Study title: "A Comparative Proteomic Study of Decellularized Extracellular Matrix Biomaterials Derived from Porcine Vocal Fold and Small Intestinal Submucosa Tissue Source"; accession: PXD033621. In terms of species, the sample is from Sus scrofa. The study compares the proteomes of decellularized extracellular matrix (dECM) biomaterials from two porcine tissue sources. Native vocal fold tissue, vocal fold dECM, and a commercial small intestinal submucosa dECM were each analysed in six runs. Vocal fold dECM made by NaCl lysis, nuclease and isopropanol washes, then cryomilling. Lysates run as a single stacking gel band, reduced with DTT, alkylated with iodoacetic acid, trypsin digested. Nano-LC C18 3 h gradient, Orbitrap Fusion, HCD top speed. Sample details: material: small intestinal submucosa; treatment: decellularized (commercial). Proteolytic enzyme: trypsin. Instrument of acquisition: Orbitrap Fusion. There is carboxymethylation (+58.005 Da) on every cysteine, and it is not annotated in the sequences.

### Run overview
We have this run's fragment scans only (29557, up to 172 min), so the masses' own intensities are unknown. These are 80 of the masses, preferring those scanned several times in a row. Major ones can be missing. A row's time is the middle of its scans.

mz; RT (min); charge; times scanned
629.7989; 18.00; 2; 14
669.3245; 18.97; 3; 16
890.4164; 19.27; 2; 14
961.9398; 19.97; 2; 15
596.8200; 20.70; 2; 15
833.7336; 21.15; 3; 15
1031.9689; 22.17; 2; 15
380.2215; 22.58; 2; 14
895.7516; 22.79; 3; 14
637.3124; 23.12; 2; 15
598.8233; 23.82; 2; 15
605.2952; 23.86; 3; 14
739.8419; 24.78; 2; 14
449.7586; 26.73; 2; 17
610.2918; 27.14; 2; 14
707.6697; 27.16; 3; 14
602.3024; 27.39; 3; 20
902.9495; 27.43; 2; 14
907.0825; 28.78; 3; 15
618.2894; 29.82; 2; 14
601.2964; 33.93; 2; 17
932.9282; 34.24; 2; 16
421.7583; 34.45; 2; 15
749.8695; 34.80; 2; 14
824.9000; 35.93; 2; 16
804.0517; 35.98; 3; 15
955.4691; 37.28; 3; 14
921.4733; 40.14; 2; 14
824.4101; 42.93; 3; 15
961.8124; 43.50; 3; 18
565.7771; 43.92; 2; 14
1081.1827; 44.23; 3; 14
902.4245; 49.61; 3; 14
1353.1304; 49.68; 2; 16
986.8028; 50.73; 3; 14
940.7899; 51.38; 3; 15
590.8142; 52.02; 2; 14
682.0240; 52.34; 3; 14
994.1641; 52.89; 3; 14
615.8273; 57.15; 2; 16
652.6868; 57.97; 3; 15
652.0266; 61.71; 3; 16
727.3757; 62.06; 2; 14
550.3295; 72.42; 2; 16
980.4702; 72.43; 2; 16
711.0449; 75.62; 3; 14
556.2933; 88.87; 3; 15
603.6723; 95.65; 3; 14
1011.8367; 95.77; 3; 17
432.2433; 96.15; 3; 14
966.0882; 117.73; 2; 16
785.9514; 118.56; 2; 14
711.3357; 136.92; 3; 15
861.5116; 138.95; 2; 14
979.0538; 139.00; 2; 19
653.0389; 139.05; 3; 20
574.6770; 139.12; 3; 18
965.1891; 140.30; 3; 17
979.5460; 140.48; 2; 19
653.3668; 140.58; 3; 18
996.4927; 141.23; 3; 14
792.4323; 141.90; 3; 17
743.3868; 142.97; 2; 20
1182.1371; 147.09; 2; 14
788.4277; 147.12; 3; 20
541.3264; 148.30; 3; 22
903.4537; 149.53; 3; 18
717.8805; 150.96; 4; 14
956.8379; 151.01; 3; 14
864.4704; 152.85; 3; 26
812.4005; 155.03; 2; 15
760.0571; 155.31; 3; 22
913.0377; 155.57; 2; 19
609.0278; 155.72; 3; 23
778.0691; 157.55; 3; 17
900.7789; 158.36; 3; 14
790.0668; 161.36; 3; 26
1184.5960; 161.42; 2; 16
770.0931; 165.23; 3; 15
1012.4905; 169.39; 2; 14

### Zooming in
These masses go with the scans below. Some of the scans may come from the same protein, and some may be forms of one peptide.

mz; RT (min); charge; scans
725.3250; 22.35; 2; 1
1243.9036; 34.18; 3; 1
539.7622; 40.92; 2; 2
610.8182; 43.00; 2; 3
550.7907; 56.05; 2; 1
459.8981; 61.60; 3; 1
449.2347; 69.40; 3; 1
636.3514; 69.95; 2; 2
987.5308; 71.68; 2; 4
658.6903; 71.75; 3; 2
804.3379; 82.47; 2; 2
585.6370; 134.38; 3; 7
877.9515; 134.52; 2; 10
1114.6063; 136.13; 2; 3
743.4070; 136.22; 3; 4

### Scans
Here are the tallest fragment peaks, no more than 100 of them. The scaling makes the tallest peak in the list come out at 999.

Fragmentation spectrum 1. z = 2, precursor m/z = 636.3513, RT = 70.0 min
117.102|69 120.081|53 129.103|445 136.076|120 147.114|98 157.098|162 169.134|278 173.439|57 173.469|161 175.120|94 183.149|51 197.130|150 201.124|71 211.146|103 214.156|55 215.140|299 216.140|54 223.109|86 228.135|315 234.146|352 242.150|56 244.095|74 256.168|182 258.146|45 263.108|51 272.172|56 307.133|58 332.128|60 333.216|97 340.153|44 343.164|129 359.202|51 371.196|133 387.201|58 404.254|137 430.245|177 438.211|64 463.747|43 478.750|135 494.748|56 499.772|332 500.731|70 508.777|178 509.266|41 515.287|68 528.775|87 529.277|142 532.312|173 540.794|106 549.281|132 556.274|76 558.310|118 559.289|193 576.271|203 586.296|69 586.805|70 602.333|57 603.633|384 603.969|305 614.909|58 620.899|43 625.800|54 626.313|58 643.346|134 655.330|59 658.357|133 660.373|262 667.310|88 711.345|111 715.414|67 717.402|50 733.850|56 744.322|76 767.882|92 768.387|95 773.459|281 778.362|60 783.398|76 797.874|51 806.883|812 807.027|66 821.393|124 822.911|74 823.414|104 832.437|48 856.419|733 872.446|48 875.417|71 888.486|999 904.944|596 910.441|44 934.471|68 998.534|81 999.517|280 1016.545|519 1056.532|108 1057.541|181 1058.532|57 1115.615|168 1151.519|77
Fragment assignments: 147.114 (y1 +K) | 234.146 (y2 +S) | 333.216 (y3 +V) | 404.254 (y4 +A) | 532.312 (y5 +Q) | 660.373 (y6 +Q) | 773.459 (y7 +L) | 888.486 (y8 +D) | 1016.545 (y9 +Q) | 508.777 (y9^2+) | 1115.615 (y10 +V) | 558.310 (y10^2+) | 157.098 (b2 +GV) | 256.168 (b3 +V) | 515.287 (y5-NH3) | 643.346 (y6-NH3) | 998.534 (y9-H2O) | 999.517 (y9-NH3) | 499.772 (y9-H2O^2+) | 129.103 (a2) | 258.146 (int AVS) | 343.164 (int VQD)
Putative peptide: GVVQDLQQAVSK (almost certain, 99%)
Protein: Elongation factor 1-delta (A0A8D1SE06)

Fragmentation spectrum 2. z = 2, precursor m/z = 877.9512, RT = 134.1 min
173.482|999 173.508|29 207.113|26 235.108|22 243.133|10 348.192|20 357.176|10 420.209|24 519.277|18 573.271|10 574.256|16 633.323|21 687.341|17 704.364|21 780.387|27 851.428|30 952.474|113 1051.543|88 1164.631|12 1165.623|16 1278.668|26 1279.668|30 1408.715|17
Fragment assignments: 420.209 (y4) | 519.277 (y5 +V) | 633.323 (y6 +N) | 780.387 (y7 +F) | 851.428 (y8 +A) | 952.474 (y9 +T) | 1051.543 (y10 +V) | 1164.631 (y11 +L) | 1278.668 (y12 +N) | 235.108 (b2 +SF) | 348.192 (b3 +L) | 704.364 (b6 +ENL) | 573.271 (b5-H2O) | 574.256 (b5-NH3) | 687.341 (b6-NH3) | 207.113 (a2) | 357.176 (int LEN) | 1279.668 (y12 M+1)
Putative peptide: SFLENLVTAFNVGSEK (almost certain, 99%)
Protein: Collagen alpha-1(XIV) chain (A0A480NIR7)

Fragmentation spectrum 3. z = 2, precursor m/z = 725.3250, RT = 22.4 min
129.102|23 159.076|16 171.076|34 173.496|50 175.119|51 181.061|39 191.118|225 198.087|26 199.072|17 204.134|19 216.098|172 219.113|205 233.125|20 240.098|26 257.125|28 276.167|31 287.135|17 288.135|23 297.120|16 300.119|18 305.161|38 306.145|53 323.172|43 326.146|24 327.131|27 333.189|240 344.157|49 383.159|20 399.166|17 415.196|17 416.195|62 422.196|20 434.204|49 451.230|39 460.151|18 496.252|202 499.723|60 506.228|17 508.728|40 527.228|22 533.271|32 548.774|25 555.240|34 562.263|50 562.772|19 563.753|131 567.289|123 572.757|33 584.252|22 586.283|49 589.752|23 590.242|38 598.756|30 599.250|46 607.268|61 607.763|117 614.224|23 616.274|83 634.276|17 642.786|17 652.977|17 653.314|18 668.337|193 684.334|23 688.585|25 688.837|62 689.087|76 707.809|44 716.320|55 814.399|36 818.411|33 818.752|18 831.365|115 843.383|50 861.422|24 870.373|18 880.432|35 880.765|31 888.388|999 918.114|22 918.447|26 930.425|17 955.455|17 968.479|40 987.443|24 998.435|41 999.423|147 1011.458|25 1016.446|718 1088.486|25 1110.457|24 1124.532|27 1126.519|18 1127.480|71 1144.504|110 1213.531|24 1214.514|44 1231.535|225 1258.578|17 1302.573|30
Fragment assignments: 175.119 (y1 +R) | 276.167 (y2 +T) | 333.189 (y3 +G) | 496.252 (y4 +Y) | 567.289 (y5 +A) | 668.337 (y6 +T) | 831.365 (y7 +M[+31.9898]) | 888.388 (y8 +G) | 1016.446 (y9 +Q) | 508.728 (y9^2+) | 1144.504 (y10 +Q) | 572.757 (y10^2+) | 1231.535 (y11 +S) | 616.274 (y11^2+) | 1302.573 (y12 +A) | 219.113 (b2 +FA) | 306.145 (b3 +S) | 434.204 (b4 +Q) | 562.263 (b5 +Q) | 870.373 (y8-H2O) | 998.435 (y9-H2O) | 999.423 (y9-NH3) | 499.723 (y9-H2O^2+) | 1127.480 (y10-NH3) | 563.753 (y10-H2O^2+) | 1213.531 (y11-H2O) | 1214.514 (y11-NH3) | 607.268 (y11-H2O^2+) | 607.763 (y11-NH3^2+) | 642.786 (y12-H2O^2+) | 288.135 (b3-H2O) | 191.118 (a2) | 716.320 (precursor-H2O^2+) | 159.076 (int AS) | 198.087 (int SQ-H2O) | 216.098 (int SQ) | 257.125 (int QQ) | 287.135 (int ASQ) | 326.146 (int SQQ-H2O) | 344.157 (int SQQ) | 415.196 (int ASQQ)
Putative peptide: FASQQGM[+31.9898]TAYGTR (highly likely, 90%)
Protein: Calponin-1 (CNN1, Q08092)

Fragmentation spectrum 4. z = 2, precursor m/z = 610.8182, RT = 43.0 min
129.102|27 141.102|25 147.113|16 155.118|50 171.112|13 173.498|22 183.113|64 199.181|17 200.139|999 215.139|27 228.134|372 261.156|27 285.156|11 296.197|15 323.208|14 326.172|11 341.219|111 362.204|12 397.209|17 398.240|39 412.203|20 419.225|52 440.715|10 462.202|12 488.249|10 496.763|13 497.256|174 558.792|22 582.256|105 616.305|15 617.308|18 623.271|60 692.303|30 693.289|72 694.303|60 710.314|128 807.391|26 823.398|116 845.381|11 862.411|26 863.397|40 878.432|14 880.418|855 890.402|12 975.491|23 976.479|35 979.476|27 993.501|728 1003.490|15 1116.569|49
Fragment assignments: 147.113 (y1 +K) | 261.156 (y2 +N) | 362.204 (y3 +T) | 419.225 (y4 +G) | 582.256 (y5 +M[+31.9898]) | 710.314 (y6 +Q) | 823.398 (y7 +L) | 412.203 (y7^2+) | 880.418 (y8 +G) | 440.715 (y8^2+) | 993.501 (y9 +I) | 497.256 (y9^2+) | 228.134 (b2 +NI) | 341.219 (b3 +I) | 398.240 (b4 +G) | 129.102 (y1-H2O) | 692.303 (y6-H2O) | 693.289 (y6-NH3) | 862.411 (y8-H2O) | 863.397 (y8-NH3) | 975.491 (y9-H2O) | 976.479 (y9-NH3) | 488.249 (y9-H2O^2+) | 323.208 (b3-H2O) | 200.139 (a2) | 171.112 (int IG) | 462.202 (int GLQM[+31.9898])
Putative peptide: NIIGLQM[+31.9898]GTNK (highly likely, 90%)
Protein: Calponin-1 (CNN1, Q08092)

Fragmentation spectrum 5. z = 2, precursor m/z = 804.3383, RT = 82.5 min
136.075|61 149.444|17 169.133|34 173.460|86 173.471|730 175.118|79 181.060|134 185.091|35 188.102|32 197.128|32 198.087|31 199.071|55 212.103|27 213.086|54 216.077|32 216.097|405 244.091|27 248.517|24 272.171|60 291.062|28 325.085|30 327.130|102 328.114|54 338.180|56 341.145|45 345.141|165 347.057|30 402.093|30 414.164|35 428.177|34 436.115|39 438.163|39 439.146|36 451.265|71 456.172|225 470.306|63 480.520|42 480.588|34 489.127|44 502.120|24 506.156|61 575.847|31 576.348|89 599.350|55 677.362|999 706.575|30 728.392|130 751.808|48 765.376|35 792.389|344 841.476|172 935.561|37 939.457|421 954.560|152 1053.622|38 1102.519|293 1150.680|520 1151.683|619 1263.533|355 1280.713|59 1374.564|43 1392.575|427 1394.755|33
Fragment assignments: 175.118 (y1 +R) | 338.180 (y2 +Y) | 451.265 (y3 +L) | 677.362 (y5 +PE) | 792.389 (y6 +D) | 939.457 (y7 +F) | 1102.519 (y8 +Y) | 1263.533 (y9 +C) | 1392.575 (y10 +E) | 216.097 (b2 +SQ) | 345.141 (b3 +E) | 506.156 (b4 +C) | 1374.564 (y10-H2O) | 751.808 (y11-H2O^2+) | 198.087 (b2-H2O) | 199.071 (b2-NH3) | 327.130 (b3-H2O) | 328.114 (b3-NH3) | 489.127 (b4-NH3) | 188.102 (a2) | 185.091 (int DP-CO) | 213.086 (int DP) | 291.062 (int EC) | 325.085 (int CY) | 136.075 (immonium Y)
Putative peptide: SQECYFDPELYR (almost certain, 99%)
Protein: Laminin subunit gamma-1 (LAMC1, A0A8D0REQ7)

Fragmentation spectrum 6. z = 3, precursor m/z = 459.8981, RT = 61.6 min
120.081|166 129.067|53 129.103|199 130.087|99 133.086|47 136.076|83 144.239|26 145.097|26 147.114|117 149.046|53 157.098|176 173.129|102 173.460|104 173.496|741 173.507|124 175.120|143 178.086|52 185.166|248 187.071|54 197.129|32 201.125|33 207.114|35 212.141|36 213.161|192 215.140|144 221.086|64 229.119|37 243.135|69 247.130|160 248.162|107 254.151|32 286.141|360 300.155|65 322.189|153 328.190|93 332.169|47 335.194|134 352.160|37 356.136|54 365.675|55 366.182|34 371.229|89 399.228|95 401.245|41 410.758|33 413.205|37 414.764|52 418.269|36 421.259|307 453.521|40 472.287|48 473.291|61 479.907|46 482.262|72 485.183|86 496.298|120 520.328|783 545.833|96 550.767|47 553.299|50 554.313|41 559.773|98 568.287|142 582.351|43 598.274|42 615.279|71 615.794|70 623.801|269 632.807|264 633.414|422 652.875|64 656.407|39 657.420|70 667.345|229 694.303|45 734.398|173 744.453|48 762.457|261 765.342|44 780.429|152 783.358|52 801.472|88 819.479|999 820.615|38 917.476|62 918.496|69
Fragment assignments: 147.114 (y1 +K) | 248.162 (y2 +T) | 335.194 (y3 +S) | 482.262 (y4 +F) | 553.299 (y5 +A) | 667.345 (y6 +N) | 780.429 (y7 +L) | 917.476 (y8 +H) | 568.287 (y9^2+ +W[+31.9898]) | 632.807 (y10^2+ +E) | 243.135 (b2 +IE) | 598.274 (b4 +W[+31.9898]H) | 413.205 (b6^2+ +LN) | 129.103 (y1-H2O) | 130.087 (y1-NH3) | 559.773 (y9-NH3^2+) | 623.801 (y10-H2O^2+) | 215.140 (a2) | 485.183 (int EW[+31.9898]H) | 120.081 (immonium F)
Putative peptide: IEW[+31.9898]HLNAFSTK (highly likely, 90%)
Protein: Collagen alpha-1(XIV) chain (A0A480NIR7)

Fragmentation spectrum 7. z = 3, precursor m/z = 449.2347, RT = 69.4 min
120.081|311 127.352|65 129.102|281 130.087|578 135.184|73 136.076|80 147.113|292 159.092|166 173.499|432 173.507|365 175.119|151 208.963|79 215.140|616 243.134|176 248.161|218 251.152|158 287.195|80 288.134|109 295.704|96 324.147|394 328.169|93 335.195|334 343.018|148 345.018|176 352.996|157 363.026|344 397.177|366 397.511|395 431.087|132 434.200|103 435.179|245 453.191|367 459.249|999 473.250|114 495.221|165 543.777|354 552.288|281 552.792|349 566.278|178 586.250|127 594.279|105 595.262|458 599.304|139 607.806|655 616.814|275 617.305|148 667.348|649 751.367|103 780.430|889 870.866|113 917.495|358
Compared with scan 6, the neutral mass is about 31.99 Da lighter. Shared peaks include that scan's b2, y1, y2, y3, y6, y7 and y8. Shifted by that mass, divided by the ion's charge: that scan's b4 to 566.278, y9^2+ to 552.288, y10^2+ to 616.814.
Fragment assignments: 147.113 (y1 +K) | 248.161 (y2 +T) | 335.195 (y3 +S) | 667.348 (y6 +NAF) | 780.430 (y7 +L) | 917.495 (y8 +H) | 459.249 (y8^2+) | 552.288 (y9^2+ +W) | 616.814 (y10^2+ +E) | 243.134 (b2 +IE) | 566.278 (b4 +WH) | 129.102 (y1-H2O) | 130.087 (y1-NH3) | 159.092 (y3-H2O^2+) | 543.777 (y9-NH3^2+) | 607.806 (y10-H2O^2+) | 215.140 (a2) | 251.152 (int HL) | 324.147 (int WH) | 435.179 (int EWH-H2O) | 453.191 (int EWH) | 120.081 (immonium F) | 552.792 (y9^2+ M+1)
Putative peptide: IEWHLNAFSTK (almost certain, 99%)
Protein: Collagen alpha-1(XIV) chain (A0A480NIR7)

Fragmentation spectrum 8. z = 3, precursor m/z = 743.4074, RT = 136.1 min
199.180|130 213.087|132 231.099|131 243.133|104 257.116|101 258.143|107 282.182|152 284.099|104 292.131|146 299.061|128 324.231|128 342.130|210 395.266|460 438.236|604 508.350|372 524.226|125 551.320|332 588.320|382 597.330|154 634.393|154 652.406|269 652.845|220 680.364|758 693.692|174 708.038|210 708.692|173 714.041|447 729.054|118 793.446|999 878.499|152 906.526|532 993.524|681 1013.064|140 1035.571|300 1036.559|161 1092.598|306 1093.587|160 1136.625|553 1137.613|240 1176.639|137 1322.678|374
Fragment assignments: 438.236 (y3 +YQK) | 551.320 (y4 +I) | 680.364 (y5 +E) | 793.446 (y6 +L) | 906.526 (y7 +L) | 1035.571 (y8 +E) | 1136.625 (y9 +T) | 282.182 (b3 +API) | 395.266 (b4 +I) | 508.350 (b5 +L) | 652.406 (b7 +GS) | 878.499 (b9 +PE) | 993.524 (b10 +D) | 1092.598 (b11 +V) | 1322.678 (b13 +TE) | 258.143 (y2-NH3) | 634.393 (b7-H2O) | 213.087 (int TE-H2O) | 231.099 (int TE) | 243.133 (int EL) | 292.131 (int YQ) | 324.231 (int PII) | 342.130 (int PED)
Putative peptide: APIILGSPEDVTELLEIYQK (almost certain, 98%)
Protein: Fructose-1,6-bisphosphatase 1 (FBP1, P00636)

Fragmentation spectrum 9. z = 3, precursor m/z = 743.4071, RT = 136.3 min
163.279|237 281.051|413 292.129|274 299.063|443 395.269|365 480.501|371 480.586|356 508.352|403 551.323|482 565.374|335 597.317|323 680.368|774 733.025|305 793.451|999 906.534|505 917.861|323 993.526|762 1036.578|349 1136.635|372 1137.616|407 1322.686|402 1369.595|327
Same precursor as scan 8 and at about the same time. Shared peaks include that scan's b5, b10, b13, y4, y5, y6, y7 and y9.
Fragment assignments: 551.323 (y4) | 680.368 (y5 +E) | 793.451 (y6 +L) | 906.534 (y7 +L) | 1136.635 (y9 +TE) | 395.269 (b4) | 508.352 (b5 +L) | 565.374 (b6 +G) | 993.526 (b10) | 1322.686 (b13 +VTE) | 292.129 (int YQ)
Putative peptide: APIILGSPEDVTELLEIYQK (highly likely, 90%)
Protein: Fructose-1,6-bisphosphatase 1 (FBP1, P00636)

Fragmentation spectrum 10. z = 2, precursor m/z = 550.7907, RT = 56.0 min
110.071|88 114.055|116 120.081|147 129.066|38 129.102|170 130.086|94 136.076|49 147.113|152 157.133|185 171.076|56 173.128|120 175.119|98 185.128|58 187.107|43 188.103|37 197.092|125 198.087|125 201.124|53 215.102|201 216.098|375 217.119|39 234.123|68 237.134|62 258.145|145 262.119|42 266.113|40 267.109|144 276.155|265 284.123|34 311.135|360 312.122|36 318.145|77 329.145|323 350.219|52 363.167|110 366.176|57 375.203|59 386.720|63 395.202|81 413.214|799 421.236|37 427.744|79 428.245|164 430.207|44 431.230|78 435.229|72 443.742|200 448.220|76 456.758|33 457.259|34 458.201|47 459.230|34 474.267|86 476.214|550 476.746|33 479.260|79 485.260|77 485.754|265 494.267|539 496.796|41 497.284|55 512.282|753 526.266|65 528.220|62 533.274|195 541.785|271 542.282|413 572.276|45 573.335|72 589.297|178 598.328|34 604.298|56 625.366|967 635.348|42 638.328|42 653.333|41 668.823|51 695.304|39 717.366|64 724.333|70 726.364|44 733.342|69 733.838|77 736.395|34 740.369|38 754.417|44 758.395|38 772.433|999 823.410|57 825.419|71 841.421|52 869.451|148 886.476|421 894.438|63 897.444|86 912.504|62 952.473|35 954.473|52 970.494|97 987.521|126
Fragment assignments: 147.113 (y1 +K) | 276.155 (y2 +E) | 413.214 (y3 +H) | 512.282 (y4 +V) | 625.366 (y5 +L) | 772.433 (y6 +F) | 386.720 (y6^2+) | 886.476 (y7 +N) | 443.742 (y7^2+) | 987.521 (y8 +T) | 494.267 (y8^2+) | 114.055 (b1 +[+42.0106]-A) | 215.102 (b2 +T) | 329.145 (b3 +N) | 476.214 (b4 +F) | 589.297 (b5 +L) | 825.419 (b7 +VH) | 954.473 (b8 +E) | 129.102 (y1-H2O) | 130.086 (y1-NH3) | 258.145 (y2-H2O) | 395.202 (y3-H2O) | 754.417 (y6-H2O) | 869.451 (y7-NH3) | 435.229 (y7-NH3^2+) | 970.494 (y8-NH3) | 485.260 (y8-H2O^2+) | 485.754 (y8-NH3^2+) | 197.092 (b2-H2O) | 311.135 (b3-H2O) | 312.122 (b3-NH3) | 458.201 (b4-H2O) | 572.276 (b5-NH3) | 187.107 (a2) | 448.220 (a4) | 541.785 (precursor-H2O^2+) | 542.282 (precursor-NH3^2+) | 188.103 (int TN-CO) | 198.087 (int TN-H2O) | 216.098 (int TN) | 234.123 (int NF-CO) | 237.134 (int VH) | 262.119 (int NF) | 267.109 (int HE) | 350.219 (int LVH) | 363.167 (int TNF) | 366.176 (int VHE) | 375.203 (int NFL) | 474.267 (int NFLV) | 479.260 (int LVHE) | 497.284 (int FLVH) | 110.071 (immonium H) | 120.081 (immonium F)
Putative peptide: [+42.0106]-ATNFLVHEK (almost certain, 99%)
Protein: Elongation factor 1-delta (A0A8D1SE06)

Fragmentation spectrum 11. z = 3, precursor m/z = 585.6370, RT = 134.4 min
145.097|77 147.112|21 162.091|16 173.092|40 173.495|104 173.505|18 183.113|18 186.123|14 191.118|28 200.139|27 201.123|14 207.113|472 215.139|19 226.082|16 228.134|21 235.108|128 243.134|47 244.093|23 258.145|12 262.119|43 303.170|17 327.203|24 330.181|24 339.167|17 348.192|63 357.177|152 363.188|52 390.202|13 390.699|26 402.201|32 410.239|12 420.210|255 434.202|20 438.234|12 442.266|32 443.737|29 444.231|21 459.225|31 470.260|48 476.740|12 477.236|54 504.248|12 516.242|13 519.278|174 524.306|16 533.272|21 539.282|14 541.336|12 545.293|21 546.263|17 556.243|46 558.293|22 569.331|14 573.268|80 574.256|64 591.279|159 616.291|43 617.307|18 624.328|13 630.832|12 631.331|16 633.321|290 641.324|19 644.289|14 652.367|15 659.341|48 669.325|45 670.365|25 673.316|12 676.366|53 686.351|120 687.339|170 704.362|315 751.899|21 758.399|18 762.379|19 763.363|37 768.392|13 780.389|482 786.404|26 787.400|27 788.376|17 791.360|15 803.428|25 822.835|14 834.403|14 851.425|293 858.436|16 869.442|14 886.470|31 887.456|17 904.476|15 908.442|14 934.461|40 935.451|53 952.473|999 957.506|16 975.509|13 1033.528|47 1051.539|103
The same neutral mass as scan 2, at another charge and at about the same time. Recurring here: scan 2's b6, y4, y5, y6, y7, y8, y9 and y10.
Fragment assignments: 147.112 (y1 +K) | 363.188 (y3 +SE) | 420.210 (y4 +G) | 519.278 (y5 +V) | 633.321 (y6 +N) | 780.389 (y7 +F) | 390.699 (y7^2+) | 851.425 (y8 +A) | 952.473 (y9 +T) | 476.740 (y9^2+) | 1051.539 (y10 +V) | 235.108 (b2 +SF) | 348.192 (b3 +L) | 477.236 (b4 +E) | 591.279 (b5 +N) | 704.362 (b6 +L) | 803.428 (b7 +V) | 904.476 (b8 +T) | 975.509 (b9 +A) | 258.145 (y2-H2O) | 173.092 (y3-H2O^2+) | 402.201 (y4-H2O) | 616.291 (y6-NH3) | 762.379 (y7-H2O) | 763.363 (y7-NH3) | 834.403 (y8-NH3) | 934.461 (y9-H2O) | 935.451 (y9-NH3) | 1033.528 (y10-H2O) | 630.832 (y12-H2O^2+) | 631.331 (y12-NH3^2+) | 751.899 (y14-H2O^2+) | 330.181 (b3-H2O) | 459.225 (b4-H2O) | 573.268 (b5-H2O) | 574.256 (b5-NH3) | 686.351 (b6-H2O) | 687.339 (b6-NH3) | 786.404 (b7-NH3) | 886.470 (b8-H2O) | 887.456 (b8-NH3) | 957.506 (b9-H2O) | 207.113 (a2) | 676.366 (a6) | 183.113 (int VT-H2O) | 200.139 (int NL-CO) | 201.123 (int VT) | 215.139 (int LE-CO) | 226.082 (int EN-H2O) | 228.134 (int NL) | 243.134 (int LE) | 244.093 (int EN) | 262.119 (int FN) | 327.203 (int NLV) | 339.167 (int LEN-H2O) | 357.177 (int LEN) | 390.202 (int FLE) | 434.202 (int TAFN) | 470.260 (int LENL) | 504.248 (int FLEN)
Putative peptide: SFLENLVTAFNVGSEK (almost certain, 99%)
Protein: Collagen alpha-1(XIV) chain (A0A480NIR7)

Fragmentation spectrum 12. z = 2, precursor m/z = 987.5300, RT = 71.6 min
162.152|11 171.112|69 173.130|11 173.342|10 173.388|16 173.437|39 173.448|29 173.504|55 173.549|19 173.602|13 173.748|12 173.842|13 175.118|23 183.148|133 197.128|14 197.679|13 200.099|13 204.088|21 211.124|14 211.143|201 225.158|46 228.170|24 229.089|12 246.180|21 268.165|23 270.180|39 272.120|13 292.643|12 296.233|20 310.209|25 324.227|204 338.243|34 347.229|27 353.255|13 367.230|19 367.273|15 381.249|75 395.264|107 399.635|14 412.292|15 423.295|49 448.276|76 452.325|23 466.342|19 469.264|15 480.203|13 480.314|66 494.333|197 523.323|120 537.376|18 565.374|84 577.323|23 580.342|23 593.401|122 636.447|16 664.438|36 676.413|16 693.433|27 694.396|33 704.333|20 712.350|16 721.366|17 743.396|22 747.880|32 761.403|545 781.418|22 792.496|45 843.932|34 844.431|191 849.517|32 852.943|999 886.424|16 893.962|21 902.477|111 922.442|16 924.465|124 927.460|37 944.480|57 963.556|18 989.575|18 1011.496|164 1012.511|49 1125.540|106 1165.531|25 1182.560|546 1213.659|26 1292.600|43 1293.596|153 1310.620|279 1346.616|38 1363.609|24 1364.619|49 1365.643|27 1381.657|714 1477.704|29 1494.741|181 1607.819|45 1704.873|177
Fragment assignments: 246.180 (y2 +VK) | 347.229 (y3 +T) | 448.276 (y4 +T) | 577.323 (y5 +E) | 761.403 (y7 +PS) | 924.465 (y8 +Y) | 1011.496 (y9 +S) | 1125.540 (y10 +N) | 1182.560 (y11 +G) | 1310.620 (y12 +Q) | 1381.657 (y13 +A) | 1494.741 (y14 +I) | 747.880 (y14^2+) | 1607.819 (y15 +L) | 1704.873 (y16 +P) | 852.943 (y16^2+) | 902.477 (y17^2+ +V) | 171.112 (b2 +VA) | 270.180 (b3 +V) | 367.230 (b4 +P) | 480.314 (b5 +L) | 593.401 (b6 +I) | 664.438 (b7 +A) | 792.496 (b8 +Q) | 849.517 (b9 +G) | 963.556 (b10 +N) | 1213.659 (b12 +SY) | 228.170 (y2-H2O) | 743.396 (y7-H2O) | 1165.531 (y11-NH3) | 1292.600 (y12-H2O) | 1293.596 (y12-NH3) | 1364.619 (y13-NH3) | 1477.704 (y14-NH3) | 843.932 (y16-H2O^2+) | 844.431 (y16-NH3^2+) | 893.962 (y17-NH3^2+) | 452.325 (a5) | 636.447 (a7) | 183.148 (int PL-CO) | 197.128 (int VP) | 211.143 (int PL) | 268.165 (int AVP) | 310.209 (int VPL) | 324.227 (int PLI) | 381.249 (int AVPL) | 395.264 (int PLIA) | 423.295 (int VPLI) | 523.323 (int PLIAQ) | 580.342 (int PLIAQG)
Putative peptide: VAVPLIAQGNSYPSETTVK (almost certain, 99%)
Protein: Laminin subunit gamma-1 (LAMC1, A0A8D0REQ7)

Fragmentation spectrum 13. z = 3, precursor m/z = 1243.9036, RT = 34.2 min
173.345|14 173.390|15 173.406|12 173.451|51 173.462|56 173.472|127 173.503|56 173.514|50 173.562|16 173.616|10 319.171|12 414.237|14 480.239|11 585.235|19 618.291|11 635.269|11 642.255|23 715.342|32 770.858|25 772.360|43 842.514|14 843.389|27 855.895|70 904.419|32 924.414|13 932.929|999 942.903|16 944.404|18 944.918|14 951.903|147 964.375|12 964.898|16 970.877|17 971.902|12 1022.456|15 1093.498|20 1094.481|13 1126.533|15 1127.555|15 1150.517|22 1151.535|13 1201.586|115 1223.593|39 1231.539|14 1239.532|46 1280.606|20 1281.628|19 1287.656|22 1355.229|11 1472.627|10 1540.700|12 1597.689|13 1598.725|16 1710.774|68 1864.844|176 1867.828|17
Fragment assignments: no assignments
Putative peptide: no peptide assigned

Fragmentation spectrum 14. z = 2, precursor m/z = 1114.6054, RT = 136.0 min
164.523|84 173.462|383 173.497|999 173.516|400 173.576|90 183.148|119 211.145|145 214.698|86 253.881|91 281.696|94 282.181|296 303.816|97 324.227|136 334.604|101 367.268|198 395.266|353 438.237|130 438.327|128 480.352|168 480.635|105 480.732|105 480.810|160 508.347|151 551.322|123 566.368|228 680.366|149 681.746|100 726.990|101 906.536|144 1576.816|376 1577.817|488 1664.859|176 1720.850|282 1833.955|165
Same neutral mass as scan 9, in a different charge state and at about the same time. Shared peaks include that scan's b4, b5, y4, y5 and y7.
Fragment assignments: 438.237 (y3 +YQK) | 551.322 (y4 +I) | 680.366 (y5 +E) | 906.536 (y7 +LL) | 1576.816 (y13) | 1720.850 (y15 +GS) | 1833.955 (y16 +L) | 282.181 (b3 +API) | 395.266 (b4 +I) | 508.347 (b5 +L) | 480.352 (a5) | 324.227 (int PII) | 1577.817 (y13 M+1)
Putative peptide: APIILGSPEDVTELLEIYQK (highly likely, 90%)
Protein: Fructose-1,6-bisphosphatase 1 (FBP1, P00636)

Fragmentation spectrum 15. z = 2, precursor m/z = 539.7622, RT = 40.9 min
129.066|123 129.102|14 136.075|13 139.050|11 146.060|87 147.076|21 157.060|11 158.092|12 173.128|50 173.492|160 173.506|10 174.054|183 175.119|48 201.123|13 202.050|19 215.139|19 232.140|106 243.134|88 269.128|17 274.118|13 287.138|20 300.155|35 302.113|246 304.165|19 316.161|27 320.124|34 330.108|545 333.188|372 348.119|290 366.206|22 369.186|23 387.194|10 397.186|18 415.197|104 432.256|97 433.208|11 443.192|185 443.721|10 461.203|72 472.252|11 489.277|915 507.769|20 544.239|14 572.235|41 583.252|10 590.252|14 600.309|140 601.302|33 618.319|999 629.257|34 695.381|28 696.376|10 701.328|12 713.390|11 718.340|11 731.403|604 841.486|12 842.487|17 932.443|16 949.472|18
Fragment assignments: 175.119 (y1 +R) | 232.140 (y2 +G) | 333.188 (y3 +T) | 432.256 (y4 +V) | 489.277 (y5 +G) | 618.319 (y6 +E) | 731.403 (y7 +I) | 366.206 (y7^2+) | 949.472 (y8 +W[+31.9898]) | 348.119 (b2 +EW[+31.9898]) | 461.203 (b3 +I) | 158.092 (y1-NH3) | 316.161 (y3-NH3) | 472.252 (y5-NH3) | 600.309 (y6-H2O) | 713.390 (y7-H2O) | 932.443 (y8-NH3) | 330.108 (b2-H2O) | 443.192 (b3-H2O) | 572.235 (b4-H2O) | 629.257 (b5-H2O) | 320.124 (a2) | 433.208 (a3) | 173.128 (int VT-CO) | 201.123 (int VT) | 215.139 (int IE-CO) | 243.134 (int IE) | 300.155 (int IEG)
Putative peptide: EW[+31.9898]IEGVTGR (highly likely, 90%)
Protein: Calponin-1 (CNN1, Q08092)

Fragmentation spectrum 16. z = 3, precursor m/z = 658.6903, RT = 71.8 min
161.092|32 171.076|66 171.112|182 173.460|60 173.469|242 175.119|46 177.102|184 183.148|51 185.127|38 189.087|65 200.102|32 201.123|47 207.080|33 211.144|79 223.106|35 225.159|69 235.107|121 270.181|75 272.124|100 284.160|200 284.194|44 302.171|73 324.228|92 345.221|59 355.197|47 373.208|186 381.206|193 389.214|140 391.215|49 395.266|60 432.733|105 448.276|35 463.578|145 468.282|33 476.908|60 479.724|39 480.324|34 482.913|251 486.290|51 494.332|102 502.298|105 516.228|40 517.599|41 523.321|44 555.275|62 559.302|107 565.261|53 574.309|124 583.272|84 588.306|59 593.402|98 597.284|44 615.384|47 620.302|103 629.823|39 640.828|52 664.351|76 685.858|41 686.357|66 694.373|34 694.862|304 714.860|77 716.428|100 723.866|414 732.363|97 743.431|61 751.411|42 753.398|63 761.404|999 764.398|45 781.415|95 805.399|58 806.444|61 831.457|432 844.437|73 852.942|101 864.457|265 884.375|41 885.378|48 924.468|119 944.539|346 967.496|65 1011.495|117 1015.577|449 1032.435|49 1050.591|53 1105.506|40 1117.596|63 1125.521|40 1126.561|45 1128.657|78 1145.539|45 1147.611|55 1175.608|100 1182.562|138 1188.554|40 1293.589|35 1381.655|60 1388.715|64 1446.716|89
Same neutral mass as scan 12, in a different charge state and at about the same time. Shared peaks include scan 12's b6, y4, y7, y8, y9, y11, y13 and y16^2+.
Fragment assignments: 448.276 (y4) | 664.351 (y6 +SE) | 761.404 (y7 +P) | 381.206 (y7^2+) | 924.468 (y8 +Y) | 1011.495 (y9 +S) | 1182.562 (y11 +GN) | 1381.655 (y13 +AQ) | 852.942 (y16^2+ +PLI) | 171.112 (b2 +VA) | 270.181 (b3 +V) | 480.324 (b5 +PL) | 593.402 (b6 +I) | 1050.591 (b11) | 559.302 (y5-H2O) | 583.272 (y11-NH3^2+) | 1293.589 (y12-NH3) | 844.437 (y16-NH3^2+) | 324.228 (int PLI) | 395.266 (int PLIA) | 516.228 (int PSETT) | 523.321 (int PLIAQ)
Putative peptide: VAVPLIAQGNSYPSETTVK (almost certain, 99%)
Protein: Laminin subunit gamma-1 (LAMC1, A0A8D0REQ7)
Further peaks fit a co-eluting peptide: TSIAIDTIINQK (2+, m/z 658.87): 189.087 (b2) | 302.171 (b3) | 373.208 (b4) | 389.214 (y3) | 486.290 (b5) | 502.298 (y4) | 615.384 (y5) | 716.428 (y6) | 831.457 (y7) | 944.539 (y8) | 1015.577 (y9) | 1128.657 (y10)

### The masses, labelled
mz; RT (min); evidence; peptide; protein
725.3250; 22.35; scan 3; FASQQGM[+31.9898]TAYGTR; CNN1
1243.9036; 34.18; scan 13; no label; -
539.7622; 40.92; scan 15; EW[+31.9898]IEGVTGR; CNN1
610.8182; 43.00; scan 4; NIIGLQM[+31.9898]GTNK; CNN1
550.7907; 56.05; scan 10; [+42.0106]-ATNFLVHEK; Elongation factor 1-delta (A0A8D1SE06)
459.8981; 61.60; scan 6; IEW[+31.9898]HLNAFSTK; Collagen alpha-1(XIV) chain (A0A480NIR7)
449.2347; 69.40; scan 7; IEWHLNAFSTK; Collagen alpha-1(XIV) chain (A0A480NIR7)
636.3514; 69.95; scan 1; GVVQDLQQAVSK; Elongation factor 1-delta (A0A8D1SE06)
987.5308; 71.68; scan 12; VAVPLIAQGNSYPSETTVK; LAMC1
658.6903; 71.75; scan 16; VAVPLIAQGNSYPSETTVK; LAMC1
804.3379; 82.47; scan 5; SQECYFDPELYR; LAMC1
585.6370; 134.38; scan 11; SFLENLVTAFNVGSEK; Collagen alpha-1(XIV) chain (A0A480NIR7)
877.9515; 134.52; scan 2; SFLENLVTAFNVGSEK; Collagen alpha-1(XIV) chain (A0A480NIR7)
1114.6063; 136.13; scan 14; APIILGSPEDVTELLEIYQK; FBP1
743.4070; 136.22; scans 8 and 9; APIILGSPEDVTELLEIYQK; FBP1

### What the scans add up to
- Scans 1 and 10: 2 peptides of Elongation factor 1-delta (A0A8D1SE06). These scans cover residues 359-367 and 453-464 of its 681 residues.
- Scans 2, 6, 7 and 11: 2 peptides of Collagen alpha-1(XIV) chain (A0A480NIR7). These scans cover residues 179-194 and 208-218 of its 1796 residues.
- Scans 3, 4 and 15: 3 peptides of Calponin-1 (CNN1, Q08092). These scans cover residues 36-44 and 162-185 of its 297 residues.
- Scans 5, 12 and 16: 2 peptides of Laminin subunit gamma-1 (LAMC1, A0A8D0REQ7). These scans cover residues 347-358 and 603-621 of its 1608 residues.